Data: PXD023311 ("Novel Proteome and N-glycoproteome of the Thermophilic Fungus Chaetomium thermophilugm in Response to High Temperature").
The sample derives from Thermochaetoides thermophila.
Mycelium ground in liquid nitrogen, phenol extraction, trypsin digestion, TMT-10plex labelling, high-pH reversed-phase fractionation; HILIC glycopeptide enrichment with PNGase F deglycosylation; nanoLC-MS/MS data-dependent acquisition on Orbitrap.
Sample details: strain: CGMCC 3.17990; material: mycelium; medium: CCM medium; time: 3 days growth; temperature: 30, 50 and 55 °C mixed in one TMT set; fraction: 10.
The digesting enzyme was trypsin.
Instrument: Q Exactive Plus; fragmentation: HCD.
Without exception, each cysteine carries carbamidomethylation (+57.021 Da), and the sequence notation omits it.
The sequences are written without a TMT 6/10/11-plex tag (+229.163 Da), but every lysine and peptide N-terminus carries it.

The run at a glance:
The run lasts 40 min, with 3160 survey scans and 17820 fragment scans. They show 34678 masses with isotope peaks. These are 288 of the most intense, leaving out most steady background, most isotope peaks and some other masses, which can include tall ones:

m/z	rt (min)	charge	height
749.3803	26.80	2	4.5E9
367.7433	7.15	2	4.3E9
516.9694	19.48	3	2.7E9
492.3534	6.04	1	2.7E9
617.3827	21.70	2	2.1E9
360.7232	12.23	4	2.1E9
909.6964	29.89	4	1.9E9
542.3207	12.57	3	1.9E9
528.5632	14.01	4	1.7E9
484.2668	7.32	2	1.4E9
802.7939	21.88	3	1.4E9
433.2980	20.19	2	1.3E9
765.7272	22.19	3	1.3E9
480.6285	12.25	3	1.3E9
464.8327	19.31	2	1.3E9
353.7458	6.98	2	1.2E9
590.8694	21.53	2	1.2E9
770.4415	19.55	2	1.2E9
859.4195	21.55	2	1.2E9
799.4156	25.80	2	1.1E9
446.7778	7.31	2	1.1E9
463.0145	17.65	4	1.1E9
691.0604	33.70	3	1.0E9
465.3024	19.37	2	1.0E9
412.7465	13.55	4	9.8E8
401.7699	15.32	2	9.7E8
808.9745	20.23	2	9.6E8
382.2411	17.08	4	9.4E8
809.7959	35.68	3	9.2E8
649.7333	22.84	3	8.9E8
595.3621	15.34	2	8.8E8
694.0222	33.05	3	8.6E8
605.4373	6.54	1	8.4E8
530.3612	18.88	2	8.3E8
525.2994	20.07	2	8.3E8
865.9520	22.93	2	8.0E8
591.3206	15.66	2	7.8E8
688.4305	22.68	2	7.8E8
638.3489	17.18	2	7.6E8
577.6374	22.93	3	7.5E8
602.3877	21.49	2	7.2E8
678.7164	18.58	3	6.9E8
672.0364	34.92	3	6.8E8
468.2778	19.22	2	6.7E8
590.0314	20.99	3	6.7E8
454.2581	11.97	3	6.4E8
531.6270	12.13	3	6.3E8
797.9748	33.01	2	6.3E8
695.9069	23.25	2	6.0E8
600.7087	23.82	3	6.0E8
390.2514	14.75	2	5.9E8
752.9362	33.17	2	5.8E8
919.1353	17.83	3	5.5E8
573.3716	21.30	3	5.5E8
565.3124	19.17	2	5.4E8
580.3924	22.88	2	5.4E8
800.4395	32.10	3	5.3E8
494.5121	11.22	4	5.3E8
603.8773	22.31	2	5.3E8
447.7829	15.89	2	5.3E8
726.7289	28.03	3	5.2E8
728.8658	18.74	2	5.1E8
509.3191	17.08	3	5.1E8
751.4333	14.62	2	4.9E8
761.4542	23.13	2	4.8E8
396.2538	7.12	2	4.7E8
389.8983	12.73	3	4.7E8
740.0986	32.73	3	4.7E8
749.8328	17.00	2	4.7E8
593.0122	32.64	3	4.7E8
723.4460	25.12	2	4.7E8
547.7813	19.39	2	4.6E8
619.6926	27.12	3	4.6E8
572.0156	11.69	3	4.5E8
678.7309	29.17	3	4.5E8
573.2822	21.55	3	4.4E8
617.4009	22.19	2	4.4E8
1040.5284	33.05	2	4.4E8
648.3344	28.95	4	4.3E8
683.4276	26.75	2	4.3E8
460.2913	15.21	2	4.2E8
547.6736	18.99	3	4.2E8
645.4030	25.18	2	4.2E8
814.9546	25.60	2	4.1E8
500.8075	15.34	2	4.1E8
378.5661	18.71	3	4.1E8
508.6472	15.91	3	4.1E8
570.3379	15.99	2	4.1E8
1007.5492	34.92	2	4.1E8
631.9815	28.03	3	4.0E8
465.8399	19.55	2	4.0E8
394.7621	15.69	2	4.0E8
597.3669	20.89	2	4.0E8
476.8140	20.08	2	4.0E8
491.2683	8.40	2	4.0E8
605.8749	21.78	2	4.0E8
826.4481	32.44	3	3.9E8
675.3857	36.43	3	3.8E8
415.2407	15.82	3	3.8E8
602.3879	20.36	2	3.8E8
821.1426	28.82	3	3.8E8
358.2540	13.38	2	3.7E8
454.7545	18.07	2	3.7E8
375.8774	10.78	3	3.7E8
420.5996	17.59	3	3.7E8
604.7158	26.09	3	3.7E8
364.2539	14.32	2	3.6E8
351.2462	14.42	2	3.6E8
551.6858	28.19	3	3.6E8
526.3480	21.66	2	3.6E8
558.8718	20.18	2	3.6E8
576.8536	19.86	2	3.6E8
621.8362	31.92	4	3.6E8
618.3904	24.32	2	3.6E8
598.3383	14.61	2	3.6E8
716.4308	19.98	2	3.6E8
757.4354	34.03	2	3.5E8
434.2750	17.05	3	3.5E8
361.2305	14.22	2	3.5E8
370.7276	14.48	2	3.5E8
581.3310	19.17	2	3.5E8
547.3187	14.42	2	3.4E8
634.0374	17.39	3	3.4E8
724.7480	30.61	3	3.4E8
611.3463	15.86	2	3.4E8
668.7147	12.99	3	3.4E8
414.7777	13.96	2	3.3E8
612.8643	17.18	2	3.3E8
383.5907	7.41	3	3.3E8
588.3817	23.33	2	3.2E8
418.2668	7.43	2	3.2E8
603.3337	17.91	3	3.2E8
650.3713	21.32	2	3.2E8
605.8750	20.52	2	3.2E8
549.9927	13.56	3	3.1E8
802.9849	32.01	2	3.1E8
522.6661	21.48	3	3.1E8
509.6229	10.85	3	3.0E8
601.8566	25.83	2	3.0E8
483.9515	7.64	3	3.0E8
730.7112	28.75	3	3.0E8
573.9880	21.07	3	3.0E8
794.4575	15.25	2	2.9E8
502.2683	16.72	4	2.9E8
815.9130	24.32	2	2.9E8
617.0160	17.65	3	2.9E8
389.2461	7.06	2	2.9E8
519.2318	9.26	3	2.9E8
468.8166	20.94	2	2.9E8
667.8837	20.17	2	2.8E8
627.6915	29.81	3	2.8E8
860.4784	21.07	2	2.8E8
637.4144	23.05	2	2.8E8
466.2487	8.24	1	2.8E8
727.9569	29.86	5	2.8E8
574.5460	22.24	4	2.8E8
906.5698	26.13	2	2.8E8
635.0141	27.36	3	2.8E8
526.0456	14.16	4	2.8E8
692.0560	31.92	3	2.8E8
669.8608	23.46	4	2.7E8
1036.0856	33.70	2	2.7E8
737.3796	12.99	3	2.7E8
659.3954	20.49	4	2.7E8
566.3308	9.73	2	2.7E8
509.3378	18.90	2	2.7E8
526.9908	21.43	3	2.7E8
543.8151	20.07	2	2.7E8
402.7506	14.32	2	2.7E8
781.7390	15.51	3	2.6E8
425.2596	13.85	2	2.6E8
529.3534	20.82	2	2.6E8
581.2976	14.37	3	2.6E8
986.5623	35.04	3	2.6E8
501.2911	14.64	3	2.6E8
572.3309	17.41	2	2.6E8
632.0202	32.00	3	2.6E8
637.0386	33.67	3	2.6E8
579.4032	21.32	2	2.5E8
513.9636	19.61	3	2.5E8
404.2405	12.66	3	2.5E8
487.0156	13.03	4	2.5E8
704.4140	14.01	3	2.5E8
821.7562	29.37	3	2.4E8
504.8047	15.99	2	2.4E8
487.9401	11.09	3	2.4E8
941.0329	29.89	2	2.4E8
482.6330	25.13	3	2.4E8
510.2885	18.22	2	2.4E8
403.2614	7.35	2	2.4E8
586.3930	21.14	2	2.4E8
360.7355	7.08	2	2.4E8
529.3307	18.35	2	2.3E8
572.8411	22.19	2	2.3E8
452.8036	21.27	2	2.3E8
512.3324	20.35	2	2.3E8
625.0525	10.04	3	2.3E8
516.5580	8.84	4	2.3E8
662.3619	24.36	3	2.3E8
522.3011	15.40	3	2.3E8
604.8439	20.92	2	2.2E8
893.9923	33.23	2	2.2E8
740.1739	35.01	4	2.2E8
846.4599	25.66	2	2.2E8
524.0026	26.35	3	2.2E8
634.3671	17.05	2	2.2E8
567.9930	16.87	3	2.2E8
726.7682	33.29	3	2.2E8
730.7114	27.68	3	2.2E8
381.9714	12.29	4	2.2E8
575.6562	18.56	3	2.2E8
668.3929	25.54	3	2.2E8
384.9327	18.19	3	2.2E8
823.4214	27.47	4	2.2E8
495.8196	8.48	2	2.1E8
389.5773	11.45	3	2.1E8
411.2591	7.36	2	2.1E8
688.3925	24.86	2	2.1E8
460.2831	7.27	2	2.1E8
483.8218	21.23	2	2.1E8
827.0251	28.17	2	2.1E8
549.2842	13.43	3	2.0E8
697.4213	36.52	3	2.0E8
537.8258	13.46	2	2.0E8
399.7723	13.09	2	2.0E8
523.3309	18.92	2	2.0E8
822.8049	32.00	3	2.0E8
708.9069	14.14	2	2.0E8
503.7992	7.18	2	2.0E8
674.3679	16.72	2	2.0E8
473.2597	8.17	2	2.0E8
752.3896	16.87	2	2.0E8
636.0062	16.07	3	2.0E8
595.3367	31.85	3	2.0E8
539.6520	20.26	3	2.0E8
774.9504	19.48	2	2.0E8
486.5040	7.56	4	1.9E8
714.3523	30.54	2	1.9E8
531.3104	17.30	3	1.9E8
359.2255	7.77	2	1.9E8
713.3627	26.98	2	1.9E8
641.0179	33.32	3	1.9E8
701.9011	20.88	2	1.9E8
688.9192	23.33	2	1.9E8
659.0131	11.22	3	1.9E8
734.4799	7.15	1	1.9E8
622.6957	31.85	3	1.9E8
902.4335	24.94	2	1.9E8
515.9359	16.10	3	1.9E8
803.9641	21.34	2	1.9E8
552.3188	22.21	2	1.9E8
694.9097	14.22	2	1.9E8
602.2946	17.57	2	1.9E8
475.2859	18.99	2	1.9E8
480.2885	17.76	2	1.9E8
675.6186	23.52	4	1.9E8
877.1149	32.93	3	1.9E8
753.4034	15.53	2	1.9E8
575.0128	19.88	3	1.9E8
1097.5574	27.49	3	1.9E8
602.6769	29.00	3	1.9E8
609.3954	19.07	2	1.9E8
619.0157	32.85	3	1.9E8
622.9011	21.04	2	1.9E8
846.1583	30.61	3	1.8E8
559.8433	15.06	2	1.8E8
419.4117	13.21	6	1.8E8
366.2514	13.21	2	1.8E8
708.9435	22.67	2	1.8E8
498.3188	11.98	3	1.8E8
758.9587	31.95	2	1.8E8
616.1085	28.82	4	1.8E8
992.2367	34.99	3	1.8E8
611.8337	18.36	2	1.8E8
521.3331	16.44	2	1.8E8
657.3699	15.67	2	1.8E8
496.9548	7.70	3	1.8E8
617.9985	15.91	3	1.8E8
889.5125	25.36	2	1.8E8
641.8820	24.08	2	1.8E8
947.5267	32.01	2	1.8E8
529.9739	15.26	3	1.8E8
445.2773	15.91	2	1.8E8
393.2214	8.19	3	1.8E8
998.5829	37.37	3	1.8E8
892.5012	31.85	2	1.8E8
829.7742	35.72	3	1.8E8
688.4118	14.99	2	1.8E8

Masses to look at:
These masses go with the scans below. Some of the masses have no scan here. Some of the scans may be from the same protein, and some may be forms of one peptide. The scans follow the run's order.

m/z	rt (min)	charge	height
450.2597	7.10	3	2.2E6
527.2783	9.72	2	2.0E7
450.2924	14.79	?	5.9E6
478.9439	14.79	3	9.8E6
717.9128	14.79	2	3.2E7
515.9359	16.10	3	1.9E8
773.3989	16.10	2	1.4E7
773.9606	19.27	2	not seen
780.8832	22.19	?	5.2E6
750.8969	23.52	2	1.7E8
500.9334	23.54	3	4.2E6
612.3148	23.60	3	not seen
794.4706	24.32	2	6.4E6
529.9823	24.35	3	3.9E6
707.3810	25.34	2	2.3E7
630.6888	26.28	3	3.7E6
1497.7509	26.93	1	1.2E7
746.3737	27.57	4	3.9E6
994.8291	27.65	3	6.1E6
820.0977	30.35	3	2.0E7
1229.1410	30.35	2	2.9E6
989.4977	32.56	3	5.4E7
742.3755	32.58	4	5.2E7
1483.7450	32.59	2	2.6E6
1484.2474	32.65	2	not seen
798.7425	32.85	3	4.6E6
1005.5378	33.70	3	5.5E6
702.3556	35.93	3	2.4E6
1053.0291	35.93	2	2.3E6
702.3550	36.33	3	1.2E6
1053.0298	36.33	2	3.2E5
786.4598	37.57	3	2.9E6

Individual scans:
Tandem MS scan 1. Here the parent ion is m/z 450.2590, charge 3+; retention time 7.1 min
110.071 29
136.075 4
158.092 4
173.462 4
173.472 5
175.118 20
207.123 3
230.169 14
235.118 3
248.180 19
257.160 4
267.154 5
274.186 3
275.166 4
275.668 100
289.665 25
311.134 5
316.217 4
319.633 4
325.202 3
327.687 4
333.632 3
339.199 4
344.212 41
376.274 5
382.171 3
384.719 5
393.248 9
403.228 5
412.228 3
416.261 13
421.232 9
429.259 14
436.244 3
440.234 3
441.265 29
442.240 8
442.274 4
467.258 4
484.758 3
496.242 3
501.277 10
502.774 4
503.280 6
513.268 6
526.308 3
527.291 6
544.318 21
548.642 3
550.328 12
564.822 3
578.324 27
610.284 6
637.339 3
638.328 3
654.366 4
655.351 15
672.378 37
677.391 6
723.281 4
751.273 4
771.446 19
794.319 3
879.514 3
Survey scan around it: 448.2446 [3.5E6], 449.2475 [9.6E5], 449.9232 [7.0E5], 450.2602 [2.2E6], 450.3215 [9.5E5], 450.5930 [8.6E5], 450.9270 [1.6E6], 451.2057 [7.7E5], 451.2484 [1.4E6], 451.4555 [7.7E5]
Marked peaks:
mz,ion
175.12,y1
274.19,y2
416.26,y4
544.32,y5
672.38,y6
771.45,y7
503.28,y9(2+)
344.21,b1
441.27,b2
578.32,b3
289.67,b3(2+)
677.39,b4
339.20,b4(2+)
403.23,b5(2+)
467.26,b6(2+)
502.77,b7(2+)
158.09,y1-17
257.16,y2-17
527.29,y5-17
655.35,y6-17
316.22,a1
550.33,a3
207.12,internal-PH-28
235.12,internal-PH
110.07,imm H
230.17,whole tag
Candidate: NPHVQQAAVR
Confidence: 0.99

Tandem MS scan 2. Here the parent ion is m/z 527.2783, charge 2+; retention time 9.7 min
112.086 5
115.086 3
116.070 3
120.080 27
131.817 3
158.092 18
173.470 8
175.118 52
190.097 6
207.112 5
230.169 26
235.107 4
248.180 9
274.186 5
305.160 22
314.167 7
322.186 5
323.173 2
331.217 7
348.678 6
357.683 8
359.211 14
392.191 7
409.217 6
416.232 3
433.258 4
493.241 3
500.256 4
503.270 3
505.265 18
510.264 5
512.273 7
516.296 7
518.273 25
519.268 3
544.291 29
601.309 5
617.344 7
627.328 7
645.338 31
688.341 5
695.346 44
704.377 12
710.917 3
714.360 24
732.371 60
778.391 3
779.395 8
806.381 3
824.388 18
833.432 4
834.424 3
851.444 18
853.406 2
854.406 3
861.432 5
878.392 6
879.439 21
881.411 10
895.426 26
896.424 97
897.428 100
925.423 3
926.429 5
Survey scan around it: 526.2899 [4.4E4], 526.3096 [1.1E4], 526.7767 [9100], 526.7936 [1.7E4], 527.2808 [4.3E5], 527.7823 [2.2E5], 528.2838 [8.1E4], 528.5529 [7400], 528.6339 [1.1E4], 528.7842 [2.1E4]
Marked peaks:
mz,ion
175.12,y1
322.19,y2
409.22,y3
510.26,y4
544.29,b3
645.34,b4
732.37,b5
879.44,b6
158.09,y1-17
305.16,y2-17
392.19,y3-17
493.24,y4-17
627.33,b4-18
714.36,b5-18
861.43,b6-18
516.30,a3
617.34,a4
704.38,a5
851.44,a6
518.27,precursor-18(2+)
112.09,imm R-17
120.08,imm F
230.17,whole tag
Candidate: GQETSFR
Confidence: 0.45

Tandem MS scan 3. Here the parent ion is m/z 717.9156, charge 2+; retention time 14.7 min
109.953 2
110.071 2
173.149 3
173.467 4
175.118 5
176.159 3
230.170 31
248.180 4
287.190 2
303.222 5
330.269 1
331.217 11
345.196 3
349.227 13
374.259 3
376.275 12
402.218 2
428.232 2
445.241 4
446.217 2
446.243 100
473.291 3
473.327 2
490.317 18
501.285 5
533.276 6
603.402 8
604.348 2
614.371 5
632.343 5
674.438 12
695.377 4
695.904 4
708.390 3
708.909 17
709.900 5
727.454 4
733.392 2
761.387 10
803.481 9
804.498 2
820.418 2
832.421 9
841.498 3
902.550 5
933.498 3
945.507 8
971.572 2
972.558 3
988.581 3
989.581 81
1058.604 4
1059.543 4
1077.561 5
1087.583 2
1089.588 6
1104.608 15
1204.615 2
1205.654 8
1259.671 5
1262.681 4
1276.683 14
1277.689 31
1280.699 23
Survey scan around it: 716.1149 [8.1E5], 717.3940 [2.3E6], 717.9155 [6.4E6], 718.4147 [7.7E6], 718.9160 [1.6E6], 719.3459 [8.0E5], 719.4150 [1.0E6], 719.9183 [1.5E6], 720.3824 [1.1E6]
Marked peaks:
mz,ion
376.28,y1
490.32,y2
603.40,y3
674.44,y4
803.48,y5
902.55,y6
989.58,y7
1104.61,y8
331.22,b1
446.24,b2
533.28,b3
632.34,b4
761.39,b5
832.42,b6
945.51,b7
1059.54,b8
473.29,y2-17
971.57,y7-18
972.56,y7-17
1087.58,y8-17
428.23,b2-18
303.22,a1
604.35,a4
733.39,a5
708.91,precursor-18(2+)
230.17,whole tag
Candidate: TN(+0.98)SVEAINK
Confidence: 0.99

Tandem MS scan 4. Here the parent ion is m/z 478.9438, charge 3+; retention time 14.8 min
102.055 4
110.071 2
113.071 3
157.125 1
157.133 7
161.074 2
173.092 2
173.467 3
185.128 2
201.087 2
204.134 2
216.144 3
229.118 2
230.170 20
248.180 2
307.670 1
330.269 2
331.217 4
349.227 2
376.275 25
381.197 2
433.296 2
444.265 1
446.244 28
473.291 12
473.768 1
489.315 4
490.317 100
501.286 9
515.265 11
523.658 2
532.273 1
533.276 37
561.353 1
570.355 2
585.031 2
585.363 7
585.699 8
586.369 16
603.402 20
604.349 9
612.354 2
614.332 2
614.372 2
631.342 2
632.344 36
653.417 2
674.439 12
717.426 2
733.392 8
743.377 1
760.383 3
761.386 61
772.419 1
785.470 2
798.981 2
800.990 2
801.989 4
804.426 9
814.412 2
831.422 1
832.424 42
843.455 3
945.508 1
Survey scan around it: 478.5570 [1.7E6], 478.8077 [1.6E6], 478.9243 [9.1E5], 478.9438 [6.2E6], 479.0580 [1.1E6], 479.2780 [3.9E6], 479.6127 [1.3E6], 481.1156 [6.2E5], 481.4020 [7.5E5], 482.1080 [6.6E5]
Same neutral mass as scan 3, in a different charge state and at about the same time. Shared peaks include scan 3's b4, b5, b6, b7, y1, y2, y3 and y4.
Marked peaks:
mz,ion
376.28,y1
490.32,y2
603.40,y3
674.44,y4
331.22,b1
446.24,b2
533.28,b3
632.34,b4
761.39,b5
832.42,b6
945.51,b7
473.29,y2-17
586.37,y3-17
785.47,y5-18
515.27,b3-18
614.33,b4-18
743.38,b5-18
814.41,b6-18
604.35,a4
733.39,a5
804.43,a6
157.13,internal-AI-28
173.09,internal-EA-28
185.13,internal-AI
201.09,internal-EA
229.12,internal-VE
102.06,imm E
230.17,whole tag
Candidate: TN(+0.98)SVEAINK
Confidence: 0.99

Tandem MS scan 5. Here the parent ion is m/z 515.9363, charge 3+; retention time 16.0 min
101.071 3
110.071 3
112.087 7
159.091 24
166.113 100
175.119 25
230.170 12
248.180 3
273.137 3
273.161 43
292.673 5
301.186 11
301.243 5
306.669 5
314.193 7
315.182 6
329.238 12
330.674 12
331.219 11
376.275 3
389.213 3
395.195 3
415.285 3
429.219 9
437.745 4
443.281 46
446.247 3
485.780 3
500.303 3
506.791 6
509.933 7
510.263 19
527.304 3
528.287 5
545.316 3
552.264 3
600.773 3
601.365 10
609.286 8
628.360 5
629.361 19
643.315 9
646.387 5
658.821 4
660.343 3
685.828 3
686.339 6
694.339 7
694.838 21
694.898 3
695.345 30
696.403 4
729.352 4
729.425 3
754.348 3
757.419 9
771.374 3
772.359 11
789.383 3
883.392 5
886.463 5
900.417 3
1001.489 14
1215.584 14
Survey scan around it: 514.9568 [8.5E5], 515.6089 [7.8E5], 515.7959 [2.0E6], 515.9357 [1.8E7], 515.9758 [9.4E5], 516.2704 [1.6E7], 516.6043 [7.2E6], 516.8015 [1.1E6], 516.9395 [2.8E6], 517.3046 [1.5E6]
Marked peaks:
mz,ion
175.12,y1
331.22,y2
166.11,y2(2+)
446.25,y3
545.32,y4
273.16,y4(2+)
660.34,y5
330.67,y5(2+)
789.38,y6
395.20,y6(2+)
552.26,y8(2+)
609.29,y9(2+)
329.24,b1
443.28,b2
629.36,b3
757.42,b4
886.46,b5
1001.49,b6
1215.58,b8
686.34,b9(2+)
314.19,y2-17
429.22,y3-17
527.30,y4-18
528.29,y4-17
643.32,y5-17
771.37,y6-18
772.36,y6-17
900.42,y7-17
600.77,y9-17(2+)
301.24,a1
415.29,a2
601.37,a3
729.43,a4
509.93,precursor-18(3+)
510.26,precursor-17(3+)
101.07,imm Q
112.09,imm R-17
159.09,imm W
230.17,whole tag
Candidate: VNWQEDVDRR
Confidence: 0.99

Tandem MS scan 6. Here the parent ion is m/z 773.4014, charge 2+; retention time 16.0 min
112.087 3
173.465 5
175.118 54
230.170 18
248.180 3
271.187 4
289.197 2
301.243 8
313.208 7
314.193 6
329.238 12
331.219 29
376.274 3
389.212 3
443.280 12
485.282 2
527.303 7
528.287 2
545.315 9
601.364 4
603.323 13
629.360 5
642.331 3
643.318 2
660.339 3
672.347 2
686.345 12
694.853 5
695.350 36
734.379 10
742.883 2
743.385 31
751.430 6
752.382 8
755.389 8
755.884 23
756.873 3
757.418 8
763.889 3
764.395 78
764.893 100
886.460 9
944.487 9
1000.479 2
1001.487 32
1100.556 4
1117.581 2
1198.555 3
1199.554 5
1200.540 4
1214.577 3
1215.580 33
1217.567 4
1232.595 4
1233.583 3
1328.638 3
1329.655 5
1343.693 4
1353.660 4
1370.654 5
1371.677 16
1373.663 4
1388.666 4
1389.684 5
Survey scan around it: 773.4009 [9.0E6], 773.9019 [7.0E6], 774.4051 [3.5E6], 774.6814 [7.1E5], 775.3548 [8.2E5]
The same neutral mass as scan 5, at another charge and at about the same time. Recurring here: that scan's b5, b6, b8, b9(2+), y1, y2, y4 and y5.
Marked peaks:
mz,ion
175.12,y1
331.22,y2
545.32,y4
660.34,y5
1217.57,y9
329.24,b1
443.28,b2
629.36,b3
757.42,b4
886.46,b5
1001.49,b6
1100.56,b7
1215.58,b8
1371.68,b9
686.35,b9(2+)
313.21,y2-18
314.19,y2-17
527.30,y4-18
528.29,y4-17
642.33,y5-18
643.32,y5-17
1199.55,y9-18
1200.54,y9-17
1198.56,b8-17
1353.66,b9-18
301.24,a1
601.36,a3
1343.69,a9
764.40,precursor-18(2+)
764.89,precursor-17(2+)
112.09,imm R-17
230.17,whole tag
Candidate: VNWQEDVDRR
Confidence: 0.99

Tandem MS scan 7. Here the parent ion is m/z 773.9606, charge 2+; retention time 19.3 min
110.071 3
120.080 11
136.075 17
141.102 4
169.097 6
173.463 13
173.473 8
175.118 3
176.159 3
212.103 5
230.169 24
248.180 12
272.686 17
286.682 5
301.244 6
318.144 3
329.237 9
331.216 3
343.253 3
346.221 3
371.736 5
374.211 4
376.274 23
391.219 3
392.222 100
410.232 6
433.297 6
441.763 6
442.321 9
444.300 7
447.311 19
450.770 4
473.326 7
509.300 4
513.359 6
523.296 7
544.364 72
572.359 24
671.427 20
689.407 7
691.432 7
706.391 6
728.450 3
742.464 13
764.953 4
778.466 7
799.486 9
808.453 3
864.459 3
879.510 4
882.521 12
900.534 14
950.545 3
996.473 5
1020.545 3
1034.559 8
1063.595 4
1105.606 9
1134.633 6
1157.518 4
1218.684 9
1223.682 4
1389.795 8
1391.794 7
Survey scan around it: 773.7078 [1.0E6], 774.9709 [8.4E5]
Marked peaks:
mz,ion
376.27,y1
433.30,y2
706.39,y5
1034.56,y9
1105.61,y10
1218.68,y11
329.24,b1
442.32,b2
513.36,b3
728.45,b6
301.24,a1
764.95,precursor-18(2+)
230.17,whole tag
Candidate: VLAGGTLSGEGK
Confidence: 0.99

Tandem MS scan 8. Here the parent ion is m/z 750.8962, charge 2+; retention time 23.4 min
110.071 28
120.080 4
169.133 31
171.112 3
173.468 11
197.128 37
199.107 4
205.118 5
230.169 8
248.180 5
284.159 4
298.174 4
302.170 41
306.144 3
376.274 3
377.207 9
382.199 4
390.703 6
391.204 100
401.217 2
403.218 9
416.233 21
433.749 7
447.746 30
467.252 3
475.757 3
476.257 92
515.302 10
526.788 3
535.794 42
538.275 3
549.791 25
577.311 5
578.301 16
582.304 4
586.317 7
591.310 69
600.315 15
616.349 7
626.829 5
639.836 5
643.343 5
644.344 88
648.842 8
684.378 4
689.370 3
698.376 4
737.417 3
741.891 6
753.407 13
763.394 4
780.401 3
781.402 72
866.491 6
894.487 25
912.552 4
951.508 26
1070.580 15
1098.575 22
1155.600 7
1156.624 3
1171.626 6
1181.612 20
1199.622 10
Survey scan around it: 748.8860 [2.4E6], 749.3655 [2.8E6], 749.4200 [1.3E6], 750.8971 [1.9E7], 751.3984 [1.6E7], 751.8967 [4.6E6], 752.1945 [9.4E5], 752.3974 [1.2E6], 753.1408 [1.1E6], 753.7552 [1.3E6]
Marked peaks:
mz,ion
205.12,y2
302.17,y3
403.22,y4
416.23,b2
515.30,b3
644.34,b4
781.40,b5
894.49,b6
447.75,b6(2+)
951.51,b7
476.26,b7(2+)
1098.58,b8
549.79,b8(2+)
1199.62,b9
600.32,b9(2+)
648.84,b10(2+)
698.38,b11(2+)
284.16,y3-18
763.39,b5-18
467.25,b7-18(2+)
1181.61,b9-18
591.31,b9-18(2+)
639.84,b10-18(2+)
689.37,b11-18(2+)
616.35,a4
753.41,a5
866.49,a6
1070.58,a8
1171.63,a9
741.89,precursor-18(2+)
169.13,internal-PV-28
171.11,internal-LG
197.13,internal-PV
199.11,internal-TP
298.17,internal-TPV
306.14,internal-GFT
110.07,imm H
120.08,imm F
230.17,whole tag
Candidate: ADVEHLGFTPVS
Confidence: 0.99

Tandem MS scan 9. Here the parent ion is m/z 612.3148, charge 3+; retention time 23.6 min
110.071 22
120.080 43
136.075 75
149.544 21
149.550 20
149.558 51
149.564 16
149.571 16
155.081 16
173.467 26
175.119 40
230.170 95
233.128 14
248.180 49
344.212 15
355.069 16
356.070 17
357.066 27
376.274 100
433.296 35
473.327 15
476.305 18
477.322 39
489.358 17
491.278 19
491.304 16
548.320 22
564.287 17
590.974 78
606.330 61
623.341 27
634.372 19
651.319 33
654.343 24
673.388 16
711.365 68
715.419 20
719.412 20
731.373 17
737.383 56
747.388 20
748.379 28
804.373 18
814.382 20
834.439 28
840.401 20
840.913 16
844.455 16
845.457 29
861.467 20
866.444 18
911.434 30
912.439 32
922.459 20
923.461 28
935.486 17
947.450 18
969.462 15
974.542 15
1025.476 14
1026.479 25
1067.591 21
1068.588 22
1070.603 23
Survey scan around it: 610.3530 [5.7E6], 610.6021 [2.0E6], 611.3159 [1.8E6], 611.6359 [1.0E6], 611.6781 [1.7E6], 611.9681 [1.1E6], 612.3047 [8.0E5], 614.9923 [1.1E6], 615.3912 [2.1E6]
Marked peaks:
mz,ion
376.27,y1
491.30,y2
606.33,y3
719.41,y4
834.44,y5
935.49,y6
476.31,b2
623.34,b3
737.38,b4
673.39,b4-64
120.08,imm F
136.08,imm Y
230.17,whole tag
Candidate: FVM(+15.99)NYTDIDDK
Confidence: 0.99

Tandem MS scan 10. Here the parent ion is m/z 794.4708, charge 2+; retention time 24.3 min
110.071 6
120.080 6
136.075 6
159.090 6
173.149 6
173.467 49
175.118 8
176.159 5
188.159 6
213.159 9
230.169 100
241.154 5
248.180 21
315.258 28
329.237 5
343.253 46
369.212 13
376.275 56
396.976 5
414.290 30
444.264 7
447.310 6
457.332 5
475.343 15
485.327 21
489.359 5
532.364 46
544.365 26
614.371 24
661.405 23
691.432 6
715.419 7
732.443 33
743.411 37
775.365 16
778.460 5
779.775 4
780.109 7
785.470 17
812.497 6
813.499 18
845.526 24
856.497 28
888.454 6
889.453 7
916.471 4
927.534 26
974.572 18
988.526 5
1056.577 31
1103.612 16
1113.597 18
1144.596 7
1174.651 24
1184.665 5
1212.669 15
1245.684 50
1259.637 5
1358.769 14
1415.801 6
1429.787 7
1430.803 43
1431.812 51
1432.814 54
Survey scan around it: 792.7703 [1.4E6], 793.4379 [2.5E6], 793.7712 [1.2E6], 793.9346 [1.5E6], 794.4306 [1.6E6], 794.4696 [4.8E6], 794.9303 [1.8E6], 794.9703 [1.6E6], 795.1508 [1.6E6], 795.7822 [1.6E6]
Marked peaks:
mz,ion
376.28,y1
475.34,y2
532.36,y3
661.41,y4
732.44,y5
845.53,y6
974.57,y7
1103.61,y8
1174.65,y9
1245.68,y10
343.25,b1
414.29,b2
485.33,b3
614.37,b4
743.41,b5
856.50,b6
927.53,b7
1056.58,b8
1113.60,b9
1212.67,b10
715.42,y5-17
315.26,a1
457.33,a3
1184.67,a10
785.47,precursor-18(2+)
230.17,whole tag
Candidate: IAAEELAEGVK
Confidence: 0.99

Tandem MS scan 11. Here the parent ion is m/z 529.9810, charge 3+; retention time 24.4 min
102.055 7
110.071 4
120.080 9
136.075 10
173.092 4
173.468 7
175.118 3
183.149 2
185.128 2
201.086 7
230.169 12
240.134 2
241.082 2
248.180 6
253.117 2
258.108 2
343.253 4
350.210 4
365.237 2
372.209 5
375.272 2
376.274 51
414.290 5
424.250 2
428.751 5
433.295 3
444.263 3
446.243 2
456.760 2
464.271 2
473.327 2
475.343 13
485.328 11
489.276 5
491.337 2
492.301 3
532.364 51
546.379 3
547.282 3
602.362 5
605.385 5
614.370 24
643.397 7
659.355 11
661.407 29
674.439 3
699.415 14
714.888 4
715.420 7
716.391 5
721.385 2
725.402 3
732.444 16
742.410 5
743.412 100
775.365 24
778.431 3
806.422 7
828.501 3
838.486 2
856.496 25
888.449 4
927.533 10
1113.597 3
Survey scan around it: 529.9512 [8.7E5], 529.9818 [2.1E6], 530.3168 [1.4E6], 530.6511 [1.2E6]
Same neutral mass as scan 10, at another charge and at about the same time. The peaks in common include scan 10's b6, b7, b9, y1, y2, y3, y4 and y5.
Marked peaks:
mz,ion
376.27,y1
475.34,y2
532.36,y3
661.41,y4
732.44,y5
343.25,b1
414.29,b2
485.33,b3
614.37,b4
743.41,b5
856.50,b6
927.53,b7
1113.60,b9
643.40,y4-18
715.42,y5-17
828.50,y6-17
725.40,b5-18
838.49,b6-18
173.09,internal-AE-28
185.13,internal-LA
201.09,internal-AE
258.11,internal-AEG
102.06,imm E
230.17,whole tag
Candidate: IAAEELAEGVK
Confidence: 0.99

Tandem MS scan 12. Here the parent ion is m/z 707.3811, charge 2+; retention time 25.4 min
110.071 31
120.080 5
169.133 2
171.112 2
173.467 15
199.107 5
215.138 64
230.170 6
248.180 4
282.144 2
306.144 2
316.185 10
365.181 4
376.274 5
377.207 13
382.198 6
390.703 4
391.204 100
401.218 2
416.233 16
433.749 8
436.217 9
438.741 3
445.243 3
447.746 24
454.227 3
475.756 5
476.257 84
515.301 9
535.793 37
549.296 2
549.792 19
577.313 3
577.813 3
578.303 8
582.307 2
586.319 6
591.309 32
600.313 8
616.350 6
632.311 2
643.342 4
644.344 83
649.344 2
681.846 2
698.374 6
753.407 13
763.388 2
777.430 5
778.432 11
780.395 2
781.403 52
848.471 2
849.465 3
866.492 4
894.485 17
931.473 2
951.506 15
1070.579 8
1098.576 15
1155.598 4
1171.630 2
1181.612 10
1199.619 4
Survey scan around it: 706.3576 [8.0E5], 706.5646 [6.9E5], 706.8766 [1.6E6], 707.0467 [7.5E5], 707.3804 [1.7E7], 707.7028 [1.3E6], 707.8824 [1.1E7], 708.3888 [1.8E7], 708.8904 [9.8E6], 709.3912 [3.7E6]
Against scan 8, the neutral mass is about 87.03 Da lighter. The peaks in common include that scan's b6, b6(2+), b7, b7(2+), b8, b8(2+), b9 and b9(2+). Moved by the same mass: that scan's y3 to 215.14 (y2 here), y4 to 316.19 (y3 here).
Marked peaks:
mz,ion
215.14,y2
316.19,y3
416.23,b2
515.30,b3
644.34,b4
781.40,b5
391.20,b5(2+)
894.49,b6
447.75,b6(2+)
951.51,b7
476.26,b7(2+)
1098.58,b8
549.79,b8(2+)
1199.62,b9
600.31,b9(2+)
445.24,y4-18
763.39,b5-18
382.20,b5-18(2+)
438.74,b6-18(2+)
1181.61,b9-18
591.31,b9-18(2+)
616.35,a4
753.41,a5
866.49,a6
1070.58,a8
1171.63,a9
698.37,precursor-18(2+)
171.11,internal-LG
199.11,internal-TP
306.14,internal-GFT
110.07,imm H
120.08,imm F
230.17,whole tag
Candidate: ADVEHLGFTPV
Confidence: 0.99

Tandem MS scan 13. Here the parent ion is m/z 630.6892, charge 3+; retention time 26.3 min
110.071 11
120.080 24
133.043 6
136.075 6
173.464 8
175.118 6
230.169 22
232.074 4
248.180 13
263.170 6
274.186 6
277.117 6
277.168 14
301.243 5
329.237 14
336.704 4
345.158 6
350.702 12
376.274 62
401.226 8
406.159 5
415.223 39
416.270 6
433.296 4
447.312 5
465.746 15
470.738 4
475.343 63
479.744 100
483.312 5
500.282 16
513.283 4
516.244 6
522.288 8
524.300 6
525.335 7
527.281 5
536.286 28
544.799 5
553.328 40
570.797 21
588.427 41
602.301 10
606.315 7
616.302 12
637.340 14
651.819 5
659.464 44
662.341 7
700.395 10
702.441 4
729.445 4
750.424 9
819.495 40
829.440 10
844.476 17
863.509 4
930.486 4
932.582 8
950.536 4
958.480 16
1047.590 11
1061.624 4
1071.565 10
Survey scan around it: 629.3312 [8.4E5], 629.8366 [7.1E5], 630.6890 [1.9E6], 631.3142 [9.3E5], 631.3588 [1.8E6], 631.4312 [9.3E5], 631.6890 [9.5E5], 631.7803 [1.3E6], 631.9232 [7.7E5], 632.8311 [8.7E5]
Marked peaks:
mz,ion
376.27,y1
475.34,y2
588.43,y3
659.46,y4
819.50,y5
932.58,y6
1061.62,y7
329.24,b1
416.27,b2
553.33,b3
277.17,b3(2+)
700.40,b4
350.70,b4(2+)
829.44,b5
415.22,b5(2+)
958.48,b6
479.74,b6(2+)
1071.57,b7
536.29,b7(2+)
616.30,b8(2+)
651.82,b9(2+)
470.74,b6-18(2+)
527.28,b7-18(2+)
301.24,a1
525.34,a3
930.49,a6
232.07,internal-CA
277.12,internal-FE
345.16,internal-LCA
406.16,internal-FEE
110.07,imm H
120.08,imm F
133.04,imm C(cam)
230.17,whole tag
Candidate: VSHFEELCALVK
Confidence: 0.99

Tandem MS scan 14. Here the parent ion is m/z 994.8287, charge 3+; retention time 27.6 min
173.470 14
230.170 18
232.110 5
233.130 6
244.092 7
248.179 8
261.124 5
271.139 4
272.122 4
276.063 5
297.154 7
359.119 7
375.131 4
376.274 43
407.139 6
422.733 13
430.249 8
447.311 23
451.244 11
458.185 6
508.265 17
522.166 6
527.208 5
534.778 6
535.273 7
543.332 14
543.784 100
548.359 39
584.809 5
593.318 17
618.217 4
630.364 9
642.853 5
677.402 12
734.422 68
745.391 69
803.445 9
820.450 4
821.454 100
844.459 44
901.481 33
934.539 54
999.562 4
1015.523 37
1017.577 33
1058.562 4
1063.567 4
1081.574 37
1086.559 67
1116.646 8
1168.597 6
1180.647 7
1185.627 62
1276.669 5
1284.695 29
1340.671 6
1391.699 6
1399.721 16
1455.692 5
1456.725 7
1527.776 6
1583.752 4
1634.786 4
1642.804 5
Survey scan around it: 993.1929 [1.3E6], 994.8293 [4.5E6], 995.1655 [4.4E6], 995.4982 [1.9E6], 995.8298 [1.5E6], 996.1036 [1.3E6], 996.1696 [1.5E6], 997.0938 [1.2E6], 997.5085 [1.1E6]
Marked peaks:
mz,ion
376.27,y1
447.31,y2
548.36,y3
677.40,y4
734.42,y5
821.45,y6
934.54,y7
1081.57,y8
1180.65,y9
1340.67,y10
1455.69,y11
1583.75,y13
430.25,b2
543.33,b3
630.36,b4
745.39,b5
844.46,b6
901.48,b7
1015.52,b8
1086.56,b9
1185.63,b10
1284.70,b11
1399.72,b12
1527.78,b14
1642.80,b15
803.45,y6-18
1017.58,y8-64
1063.57,y8-18
1116.65,y9-64
1276.67,y10-64
1391.70,y11-64
1634.79,y14-64
1168.60,b10-17
1058.56,a9
233.13,internal-M(+15.99)L-28
244.09,internal-DGA
261.12,internal-M(+15.99)L
271.14,internal-VGN
272.12,internal-DVG
276.06,internal-DC
359.12,internal-DGAD
375.13,internal-DCV
407.14,internal-CVM(+15.99)
522.17,internal-DCVM(+15.99)
230.17,whole tag
Candidate: AEISDVGNAVVDGADCVM(+15.99)LSGETAK
Confidence: 0.99

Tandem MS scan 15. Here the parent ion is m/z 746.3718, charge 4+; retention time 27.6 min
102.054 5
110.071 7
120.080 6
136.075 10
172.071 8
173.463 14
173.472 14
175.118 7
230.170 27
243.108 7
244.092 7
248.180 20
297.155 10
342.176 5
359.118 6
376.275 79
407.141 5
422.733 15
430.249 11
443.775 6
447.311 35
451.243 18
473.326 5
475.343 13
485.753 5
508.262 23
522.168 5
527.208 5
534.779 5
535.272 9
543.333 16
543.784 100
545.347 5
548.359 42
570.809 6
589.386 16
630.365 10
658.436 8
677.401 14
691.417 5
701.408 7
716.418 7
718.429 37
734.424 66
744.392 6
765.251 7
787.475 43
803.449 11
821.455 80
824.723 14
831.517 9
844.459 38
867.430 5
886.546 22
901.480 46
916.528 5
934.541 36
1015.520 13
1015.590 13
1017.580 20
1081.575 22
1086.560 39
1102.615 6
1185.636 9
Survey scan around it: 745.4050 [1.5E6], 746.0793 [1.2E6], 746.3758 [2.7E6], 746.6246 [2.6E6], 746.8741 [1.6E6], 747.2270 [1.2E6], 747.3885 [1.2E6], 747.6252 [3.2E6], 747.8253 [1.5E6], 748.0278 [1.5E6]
The same neutral mass as scan 14, in a different charge state and at about the same time. The peaks in common include scan 14's y1, y2, y3, y4, y5, y6, y7 and y8.
Marked peaks:
mz,ion
376.28,y1
447.31,y2
548.36,y3
677.40,y4
734.42,y5
821.46,y6
934.54,y7
1081.58,y8
430.25,b2
543.33,b3
630.37,b4
844.46,b6
901.48,b7
1015.52,b8
1086.56,b9
1185.64,b10
716.42,y5-18
803.45,y6-18
916.53,y7-18
1017.58,y8-64
172.07,internal-GN
243.11,internal-GNA
244.09,internal-DGA
342.18,internal-VGNA
359.12,internal-DGAD
407.14,internal-CVM(+15.99)
522.17,internal-DCVM(+15.99)
102.05,imm E
230.17,whole tag
Candidate: AEISDVGNAVVDGADCVM(+15.99)LSGETAK
Confidence: 0.99

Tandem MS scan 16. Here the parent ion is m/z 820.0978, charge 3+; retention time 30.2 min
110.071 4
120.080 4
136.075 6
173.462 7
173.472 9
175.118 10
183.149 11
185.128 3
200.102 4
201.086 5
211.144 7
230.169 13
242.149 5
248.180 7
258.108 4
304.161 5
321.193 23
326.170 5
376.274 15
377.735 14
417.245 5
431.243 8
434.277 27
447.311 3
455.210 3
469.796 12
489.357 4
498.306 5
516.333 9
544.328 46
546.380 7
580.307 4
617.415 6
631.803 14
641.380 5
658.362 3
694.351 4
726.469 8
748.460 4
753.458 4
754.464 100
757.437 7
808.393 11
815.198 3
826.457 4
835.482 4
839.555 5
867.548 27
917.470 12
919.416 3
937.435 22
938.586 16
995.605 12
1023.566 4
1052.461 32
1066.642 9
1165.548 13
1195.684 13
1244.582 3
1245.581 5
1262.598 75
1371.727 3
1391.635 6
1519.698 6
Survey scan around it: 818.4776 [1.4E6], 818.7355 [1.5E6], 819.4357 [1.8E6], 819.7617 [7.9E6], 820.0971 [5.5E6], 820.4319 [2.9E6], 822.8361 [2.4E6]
Marked peaks:
mz,ion
175.12,y1
304.16,y2
417.25,y3
580.31,y4
694.35,y5
808.39,y6
937.44,y7
1052.46,y8
1165.55,y9
1262.60,y10
631.80,y10(2+)
1391.64,y11
1519.70,y13
431.24,b2
544.33,b3
641.38,b4
754.46,b5
867.55,b6
938.59,b7
995.61,b8
1066.64,b9
1195.68,b10
919.42,y7-18
1244.58,y10-18
1245.58,y10-17
516.33,a3
726.47,a5
839.56,a6
183.15,internal-LP-28
185.13,internal-LA
200.10,internal-AGA
201.09,internal-AE
211.14,internal-LP
242.15,internal-LAG
258.11,internal-GAE
326.17,internal-PLD
455.21,internal-EPLD
136.08,imm Y
230.17,whole tag
Candidate: SNLPLLAGAEPLDENNYIER selected as M+1
Confidence: 0.99

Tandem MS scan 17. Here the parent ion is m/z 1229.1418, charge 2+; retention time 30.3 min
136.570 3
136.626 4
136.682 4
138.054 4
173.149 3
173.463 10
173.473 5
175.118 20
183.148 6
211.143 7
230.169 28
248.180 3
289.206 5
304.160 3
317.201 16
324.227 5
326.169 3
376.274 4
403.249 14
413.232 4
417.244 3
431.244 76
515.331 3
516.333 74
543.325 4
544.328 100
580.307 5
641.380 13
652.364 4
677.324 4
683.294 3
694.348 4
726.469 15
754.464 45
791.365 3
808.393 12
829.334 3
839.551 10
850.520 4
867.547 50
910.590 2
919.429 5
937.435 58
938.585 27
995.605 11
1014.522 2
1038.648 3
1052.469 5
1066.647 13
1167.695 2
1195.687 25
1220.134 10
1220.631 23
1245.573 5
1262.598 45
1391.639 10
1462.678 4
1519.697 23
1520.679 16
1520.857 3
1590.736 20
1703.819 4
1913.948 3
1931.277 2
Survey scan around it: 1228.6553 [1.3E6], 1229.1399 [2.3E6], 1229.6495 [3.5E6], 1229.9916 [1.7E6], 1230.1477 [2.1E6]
Marked peaks:
mz,ion
175.12,y1
304.16,y2
417.24,y3
580.31,y4
694.35,y5
808.39,y6
937.44,y7
1052.47,y8
1262.60,y10
1391.64,y11
1462.68,y12
1519.70,y13
1590.74,y14
1703.82,y15
1913.95,y17
317.20,b1
431.24,b2
544.33,b3
641.38,b4
754.46,b5
867.55,b6
938.59,b7
995.61,b8
1066.65,b9
1195.69,b10
1520.86,b13
677.32,y5-17
791.37,y6-17
919.43,y7-18
1245.57,y10-17
413.23,b2-18
850.52,b6-17
289.21,a1
403.25,a2
516.33,a3
726.47,a5
839.55,a6
910.59,a7
1038.65,a9
1167.70,a10
1220.13,precursor-18(2+)
1220.63,precursor-17(2+)
183.15,internal-LP-28
211.14,internal-LP
324.23,internal-LPL
326.17,internal-PLD
683.29,internal-PLDENN
230.17,whole tag
Candidate: SNLPLLAGAEPLDENNYIER
Confidence: 0.99

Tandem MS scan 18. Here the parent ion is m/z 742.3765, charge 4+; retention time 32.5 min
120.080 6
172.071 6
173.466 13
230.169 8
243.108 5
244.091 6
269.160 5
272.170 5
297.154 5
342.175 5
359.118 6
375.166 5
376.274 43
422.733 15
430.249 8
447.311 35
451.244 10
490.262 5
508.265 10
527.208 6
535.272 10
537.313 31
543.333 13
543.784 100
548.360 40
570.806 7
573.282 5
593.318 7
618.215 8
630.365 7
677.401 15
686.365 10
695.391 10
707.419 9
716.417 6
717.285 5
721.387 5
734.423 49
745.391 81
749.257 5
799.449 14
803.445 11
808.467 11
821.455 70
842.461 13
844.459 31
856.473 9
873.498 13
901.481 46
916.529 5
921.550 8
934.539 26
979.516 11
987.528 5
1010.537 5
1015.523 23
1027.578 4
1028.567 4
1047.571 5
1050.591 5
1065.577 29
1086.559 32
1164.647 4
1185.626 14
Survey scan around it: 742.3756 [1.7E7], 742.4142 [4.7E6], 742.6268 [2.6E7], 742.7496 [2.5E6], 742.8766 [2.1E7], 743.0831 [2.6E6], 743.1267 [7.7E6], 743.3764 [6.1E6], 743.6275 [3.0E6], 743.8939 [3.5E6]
Relative to scan 15, this peptide measures about 15.98 Da lighter. Shared peaks include scan 15's b10, y1, y2, y3, y4, y5, y6 and y7. Moved by the same mass: scan 15's y8 to 1065.58.
Marked peaks:
mz,ion
376.27,y1
447.31,y2
548.36,y3
677.40,y4
734.42,y5
821.46,y6
934.54,y7
1065.58,y8
1164.65,y9
430.25,b2
543.33,b3
630.37,b4
745.39,b5
844.46,b6
901.48,b7
1015.52,b8
1086.56,b9
1185.63,b10
716.42,y5-18
803.45,y6-18
916.53,y7-18
1047.57,y8-18
987.53,a8
172.07,internal-GN
243.11,internal-GNA
244.09,internal-DGA
342.18,internal-VGNA
359.12,internal-DGAD
230.17,whole tag
Candidate: AEISDVGNAVVDGADCVMLSGETAK
Confidence: 0.99

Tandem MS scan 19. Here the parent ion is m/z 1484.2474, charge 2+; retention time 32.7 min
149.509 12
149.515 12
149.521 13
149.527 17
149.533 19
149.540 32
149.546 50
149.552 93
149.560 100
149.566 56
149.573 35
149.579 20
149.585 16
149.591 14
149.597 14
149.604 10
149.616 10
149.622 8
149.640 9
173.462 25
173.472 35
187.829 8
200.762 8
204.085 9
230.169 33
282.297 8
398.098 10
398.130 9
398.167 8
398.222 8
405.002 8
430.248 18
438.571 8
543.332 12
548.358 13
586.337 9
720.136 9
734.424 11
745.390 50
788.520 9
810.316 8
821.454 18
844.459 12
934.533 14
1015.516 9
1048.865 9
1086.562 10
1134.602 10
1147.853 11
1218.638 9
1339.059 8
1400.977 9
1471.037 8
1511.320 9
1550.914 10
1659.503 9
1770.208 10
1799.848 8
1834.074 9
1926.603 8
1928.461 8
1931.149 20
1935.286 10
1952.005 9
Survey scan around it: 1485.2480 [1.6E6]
Marked peaks:
mz,ion
548.36,y3
734.42,y5
821.45,y6
934.53,y7
430.25,b2
543.33,b3
745.39,b5
844.46,b6
1015.52,b8
1086.56,b9
230.17,whole tag
Candidate: AEISDVGNAVVDGADCVMLSGETAK selected as M+1
Confidence: 0.90

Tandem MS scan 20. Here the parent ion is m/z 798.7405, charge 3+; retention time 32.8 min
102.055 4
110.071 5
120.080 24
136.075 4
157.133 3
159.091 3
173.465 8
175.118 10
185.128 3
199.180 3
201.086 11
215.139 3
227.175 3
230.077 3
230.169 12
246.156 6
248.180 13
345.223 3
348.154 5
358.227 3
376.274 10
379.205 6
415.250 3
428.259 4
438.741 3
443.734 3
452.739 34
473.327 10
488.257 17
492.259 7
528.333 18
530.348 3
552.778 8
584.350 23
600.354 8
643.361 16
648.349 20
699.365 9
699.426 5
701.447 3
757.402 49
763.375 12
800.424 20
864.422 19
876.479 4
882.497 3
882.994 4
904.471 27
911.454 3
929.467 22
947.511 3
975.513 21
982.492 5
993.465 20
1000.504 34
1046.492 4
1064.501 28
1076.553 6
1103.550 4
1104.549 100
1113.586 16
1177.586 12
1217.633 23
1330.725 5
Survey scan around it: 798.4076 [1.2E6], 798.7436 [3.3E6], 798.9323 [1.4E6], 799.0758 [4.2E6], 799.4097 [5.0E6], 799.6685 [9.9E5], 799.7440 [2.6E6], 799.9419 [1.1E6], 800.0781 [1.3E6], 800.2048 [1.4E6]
Marked peaks:
mz,ion
175.12,y1
246.16,y2
345.22,y3
492.26,y4
648.35,y6
763.38,y7
864.42,y8
993.47,y9
1064.50,y10
1177.59,y11
358.23,b1
415.25,b2
528.33,b3
643.36,b4
757.40,b5
904.47,b6
975.51,b7
1104.55,b8
1217.63,b9
1330.73,b10
428.26,y4-64
584.35,y6-64
800.42,y8-64
929.47,y9-64
1000.50,y10-64
1046.49,y10-18
1113.59,y11-64
876.48,a6
947.51,a7
1076.55,a8
157.13,internal-LA-28
185.13,internal-LA
199.18,internal-IL-28
201.09,internal-AE
227.18,internal-IL
230.08,internal-N(+0.98)N
348.15,internal-FAE
102.06,imm E
120.08,imm F
230.17,whole tag
Candidate: QGLN(+0.98)NFAEILAETDGVM(+15.99)VAR
Confidence: 0.90
Lower-ranked matches: QGLNN(+0.98)FAEILAETDGVM(+15.99)VAR - 0.10
Too few site-determining ions to place the modification firmly.

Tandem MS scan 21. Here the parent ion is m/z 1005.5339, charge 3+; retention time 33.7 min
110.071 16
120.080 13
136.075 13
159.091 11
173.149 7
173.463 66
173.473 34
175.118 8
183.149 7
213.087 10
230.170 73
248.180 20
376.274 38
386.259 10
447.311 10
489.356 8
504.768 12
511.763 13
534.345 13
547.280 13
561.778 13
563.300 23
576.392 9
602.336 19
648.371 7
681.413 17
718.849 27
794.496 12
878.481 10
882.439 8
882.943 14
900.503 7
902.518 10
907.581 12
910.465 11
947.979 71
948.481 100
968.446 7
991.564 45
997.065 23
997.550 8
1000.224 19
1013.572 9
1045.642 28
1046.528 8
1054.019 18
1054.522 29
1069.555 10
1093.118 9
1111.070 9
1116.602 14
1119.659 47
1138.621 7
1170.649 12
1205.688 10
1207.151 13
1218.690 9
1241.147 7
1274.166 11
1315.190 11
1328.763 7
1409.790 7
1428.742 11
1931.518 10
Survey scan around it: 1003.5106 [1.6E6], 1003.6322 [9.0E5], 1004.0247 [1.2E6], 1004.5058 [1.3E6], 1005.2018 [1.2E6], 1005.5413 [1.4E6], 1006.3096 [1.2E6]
Marked peaks:
mz,ion
376.27,y1
447.31,y2
534.35,y3
681.41,y4
794.50,y5
907.58,y6
1119.66,y8
1207.15,y19(2+)
1315.19,y21(2+)
386.26,b2
602.34,b4
878.48,b6
991.56,b7
1138.62,b8
648.37,b9(2+)
948.48,b15(2+)
1054.52,b17(2+)
1111.07,b18(2+)
1241.15,b20(2+)
1116.60,y18-18(2+)
882.44,b14-17(2+)
120.08,imm F
136.08,imm Y
230.17,whole tag
882.94,b14-17(2+) iso1
Candidate: GVTDYLLFR(+0.98)PMAEGDPDILFSAK
Confidence: 0.45
Lower-ranked matches: GVTDYLLFRPMAEGDPDILFSAK selected as M+1 - 0.20
The 1 Da shift has two readings: isotope or deamidation.

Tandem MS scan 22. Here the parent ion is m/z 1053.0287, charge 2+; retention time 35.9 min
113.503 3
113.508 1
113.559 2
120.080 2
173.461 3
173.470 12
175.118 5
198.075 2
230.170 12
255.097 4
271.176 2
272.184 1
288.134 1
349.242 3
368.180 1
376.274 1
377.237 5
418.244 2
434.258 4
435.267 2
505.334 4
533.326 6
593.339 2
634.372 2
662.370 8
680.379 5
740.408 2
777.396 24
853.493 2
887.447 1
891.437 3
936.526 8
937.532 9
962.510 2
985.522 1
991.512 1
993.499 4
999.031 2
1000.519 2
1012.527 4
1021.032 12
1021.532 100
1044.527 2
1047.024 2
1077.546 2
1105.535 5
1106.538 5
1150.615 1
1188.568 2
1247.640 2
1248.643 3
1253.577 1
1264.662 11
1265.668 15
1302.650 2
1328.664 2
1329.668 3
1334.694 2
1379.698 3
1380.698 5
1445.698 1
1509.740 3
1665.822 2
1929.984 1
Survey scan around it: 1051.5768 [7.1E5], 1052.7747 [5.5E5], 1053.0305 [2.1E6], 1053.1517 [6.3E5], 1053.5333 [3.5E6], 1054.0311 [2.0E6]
Marked peaks:
mz,ion
175.12,y1
435.27,y3
593.34,y5
740.41,y6
853.49,y7
1000.52,y8
1328.66,y11
377.24,b1
434.26,b2
533.33,b3
662.37,b4
777.40,b5
891.44,b6
1105.54,b8
271.18,y2-17
418.24,y3-17
936.53,y8-64
1150.62,y10-64
1264.66,y11-64
1379.70,y12-64
1188.57,b9-64
349.24,a1
505.33,a3
634.37,a4
1021.03,precursor-64(2+)
120.08,imm F
230.17,whole tag
937.53,y8-64 iso1
1106.54,b8 iso1
1265.67,y11-64 iso1
Candidate: FGVEN(+0.98)NVDM(+15.99)IFASFIR
Confidence: 0.99

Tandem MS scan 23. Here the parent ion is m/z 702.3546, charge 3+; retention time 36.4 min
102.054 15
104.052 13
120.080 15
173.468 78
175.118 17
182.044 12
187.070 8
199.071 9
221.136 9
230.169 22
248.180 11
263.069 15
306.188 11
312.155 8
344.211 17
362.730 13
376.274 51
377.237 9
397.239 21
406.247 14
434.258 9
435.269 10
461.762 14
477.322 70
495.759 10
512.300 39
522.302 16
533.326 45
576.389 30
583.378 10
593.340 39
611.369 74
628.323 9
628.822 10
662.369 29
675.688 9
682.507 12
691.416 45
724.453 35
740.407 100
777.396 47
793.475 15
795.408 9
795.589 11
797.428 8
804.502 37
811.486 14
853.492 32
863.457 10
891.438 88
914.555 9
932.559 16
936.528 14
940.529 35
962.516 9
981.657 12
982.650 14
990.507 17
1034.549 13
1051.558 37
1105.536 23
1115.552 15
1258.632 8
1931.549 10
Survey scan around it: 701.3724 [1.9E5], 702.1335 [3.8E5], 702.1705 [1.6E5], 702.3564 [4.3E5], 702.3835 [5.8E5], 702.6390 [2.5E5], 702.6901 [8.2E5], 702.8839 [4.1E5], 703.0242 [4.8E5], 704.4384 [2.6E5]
The same neutral mass as scan 22, in a different charge state and at about the same time. Recurring here: scan 22's b5, b6, b8, y1, y3, y5, y6 and y7.
Marked peaks:
mz,ion
175.12,y1
435.27,y3
522.30,y4
593.34,y5
740.41,y6
853.49,y7
1115.55,y9
377.24,b1
434.26,b2
533.33,b3
662.37,b4
777.40,b5
891.44,b6
990.51,b7
1105.54,b8
936.53,y8-64
1051.56,y9-64
962.52,a7
102.05,imm E
104.05,imm M
120.08,imm F
230.17,whole tag
Candidate: FGVEN(+0.98)NVDM(+15.99)IFASFIR
Confidence: 0.98

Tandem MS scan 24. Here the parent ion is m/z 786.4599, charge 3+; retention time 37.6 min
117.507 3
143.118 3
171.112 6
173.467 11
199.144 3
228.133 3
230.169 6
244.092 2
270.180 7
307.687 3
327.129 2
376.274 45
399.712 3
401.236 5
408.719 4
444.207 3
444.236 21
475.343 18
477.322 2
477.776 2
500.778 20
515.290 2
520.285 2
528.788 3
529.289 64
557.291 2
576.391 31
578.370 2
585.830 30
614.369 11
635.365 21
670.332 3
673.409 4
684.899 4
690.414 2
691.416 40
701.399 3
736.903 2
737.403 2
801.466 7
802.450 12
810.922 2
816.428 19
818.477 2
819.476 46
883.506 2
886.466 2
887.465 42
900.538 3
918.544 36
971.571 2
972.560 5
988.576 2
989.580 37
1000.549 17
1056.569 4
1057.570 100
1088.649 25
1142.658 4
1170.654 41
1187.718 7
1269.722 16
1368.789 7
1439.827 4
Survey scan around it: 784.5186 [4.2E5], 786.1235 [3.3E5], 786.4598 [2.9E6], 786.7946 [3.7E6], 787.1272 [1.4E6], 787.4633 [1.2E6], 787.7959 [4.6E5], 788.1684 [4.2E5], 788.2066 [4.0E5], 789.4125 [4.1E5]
Marked peaks:
mz,ion
376.27,y1
475.34,y2
576.39,y3
691.42,y4
819.48,y5
918.54,y6
989.58,y7
1088.65,y8
1187.72,y9
614.37,b4
701.40,b5
816.43,b6
887.47,b7
1000.55,b8
1057.57,b9
1170.65,b10
1269.72,b11
1368.79,b12
1439.83,b13
673.41,y4-18
801.47,y5-18
802.45,y5-17
401.24,y5-18(2+)
900.54,y6-18
971.57,y7-18
972.56,y7-17
1142.66,a10
143.12,internal-LG-28
171.11,internal-LG
199.14,internal-VV
228.13,internal-VQ
244.09,internal-QD
270.18,internal-GVL
444.21,internal-VQDT
230.17,whole tag
Candidate: DGVLSDALGLVVAVQDTVK
Confidence: 0.99

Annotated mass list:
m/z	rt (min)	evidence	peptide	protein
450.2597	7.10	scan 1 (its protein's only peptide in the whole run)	NPHVQQAAVR	MAGE domain-containing protein (G0S134) (rests on one peptide)
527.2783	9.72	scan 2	GQETSFR (only a guess)	SEH1, if the peptide is right
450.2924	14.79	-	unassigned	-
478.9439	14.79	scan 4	TN(+0.98)SVEAINK	Pyruvate kinase (G0S2N6)
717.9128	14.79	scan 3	TN(+0.98)SVEAINK	Pyruvate kinase (G0S2N6)
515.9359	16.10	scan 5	VNWQEDVDRR	Pyruvate kinase (G0S2N6)
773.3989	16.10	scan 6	VNWQEDVDRR	Pyruvate kinase (G0S2N6)
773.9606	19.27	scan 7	VLAGGTLSGEGK	cysteine--tRNA ligase (G0SEM2)
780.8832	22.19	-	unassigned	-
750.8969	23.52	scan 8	ADVEHLGFTPVS	Pyruvate kinase (G0S2N6)
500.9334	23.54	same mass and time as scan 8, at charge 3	ADVEHLGFTPVS	Pyruvate kinase (G0S2N6)
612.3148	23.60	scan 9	FVM(+15.99)NYTDIDDK	cysteine--tRNA ligase (G0SEM2)
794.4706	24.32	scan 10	IAAEELAEGVK	cysteine--tRNA ligase (G0SEM2)
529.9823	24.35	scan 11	IAAEELAEGVK	cysteine--tRNA ligase (G0SEM2)
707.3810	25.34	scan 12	ADVEHLGFTPV	Pyruvate kinase (G0S2N6)
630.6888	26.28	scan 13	VSHFEELCALVK	Pyruvate kinase (G0S2N6)
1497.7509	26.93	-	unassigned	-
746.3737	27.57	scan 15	AEISDVGNAVVDGADCVM(+15.99)LSGETAK	Pyruvate kinase (G0S2N6)
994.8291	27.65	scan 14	AEISDVGNAVVDGADCVM(+15.99)LSGETAK	Pyruvate kinase (G0S2N6)
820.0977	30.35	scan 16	SNLPLLAGAEPLDENNYIER selected as M+1	cysteine--tRNA ligase (G0SEM2)
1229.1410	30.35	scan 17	SNLPLLAGAEPLDENNYIER	cysteine--tRNA ligase (G0SEM2)
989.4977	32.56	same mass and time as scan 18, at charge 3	AEISDVGNAVVDGADCVMLSGETAK	Pyruvate kinase (G0S2N6)
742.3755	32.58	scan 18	AEISDVGNAVVDGADCVMLSGETAK	Pyruvate kinase (G0S2N6)
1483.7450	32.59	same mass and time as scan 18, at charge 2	AEISDVGNAVVDGADCVMLSGETAK	Pyruvate kinase (G0S2N6)
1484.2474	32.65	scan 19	AEISDVGNAVVDGADCVMLSGETAK selected as M+1	Pyruvate kinase (G0S2N6)
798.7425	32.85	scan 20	QGLN(+0.98)NFAEILAETDGVM(+15.99)VAR (site uncertain)	Pyruvate kinase (G0S2N6)
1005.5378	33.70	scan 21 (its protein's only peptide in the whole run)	GVTDYLLFR(+0.98)PMAEGDPDILFSAK (only a guess)	alpha-1,2-Mannosidase (G0S2A6), if the peptide is right (rests on one peptide)
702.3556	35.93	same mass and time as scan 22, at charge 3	FGVEN(+0.98)NVDM(+15.99)IFASFIR	Pyruvate kinase (G0S2N6)
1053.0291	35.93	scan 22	FGVEN(+0.98)NVDM(+15.99)IFASFIR	Pyruvate kinase (G0S2N6)
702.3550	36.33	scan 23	FGVEN(+0.98)NVDM(+15.99)IFASFIR	Pyruvate kinase (G0S2N6)
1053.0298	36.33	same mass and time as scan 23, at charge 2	FGVEN(+0.98)NVDM(+15.99)IFASFIR	Pyruvate kinase (G0S2N6)
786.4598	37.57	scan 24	DGVLSDALGLVVAVQDTVK	SEH1

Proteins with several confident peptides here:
- Scans 3, 4, 5, 6, 8, 12, 13, 14, 15, 18, 19, 20, 22 and 23: 8 peptides of Pyruvate kinase (CTHT_0017880, G0S2N6, Chaetomium thermophilum). These scans cover residues 44-52, 214-229, 258-277, 326-350, 375-386, 467-476 and 517-528 of its 528 residues.
- Scans 7, 9, 10, 11, 16 and 17: 4 peptides of cysteine--tRNA ligase (CTHT_0064250, G0SEM2, Chaetomium thermophilum). These scans cover residues 172-182, 220-239, 247-258 and 573-583 of its 907 residues.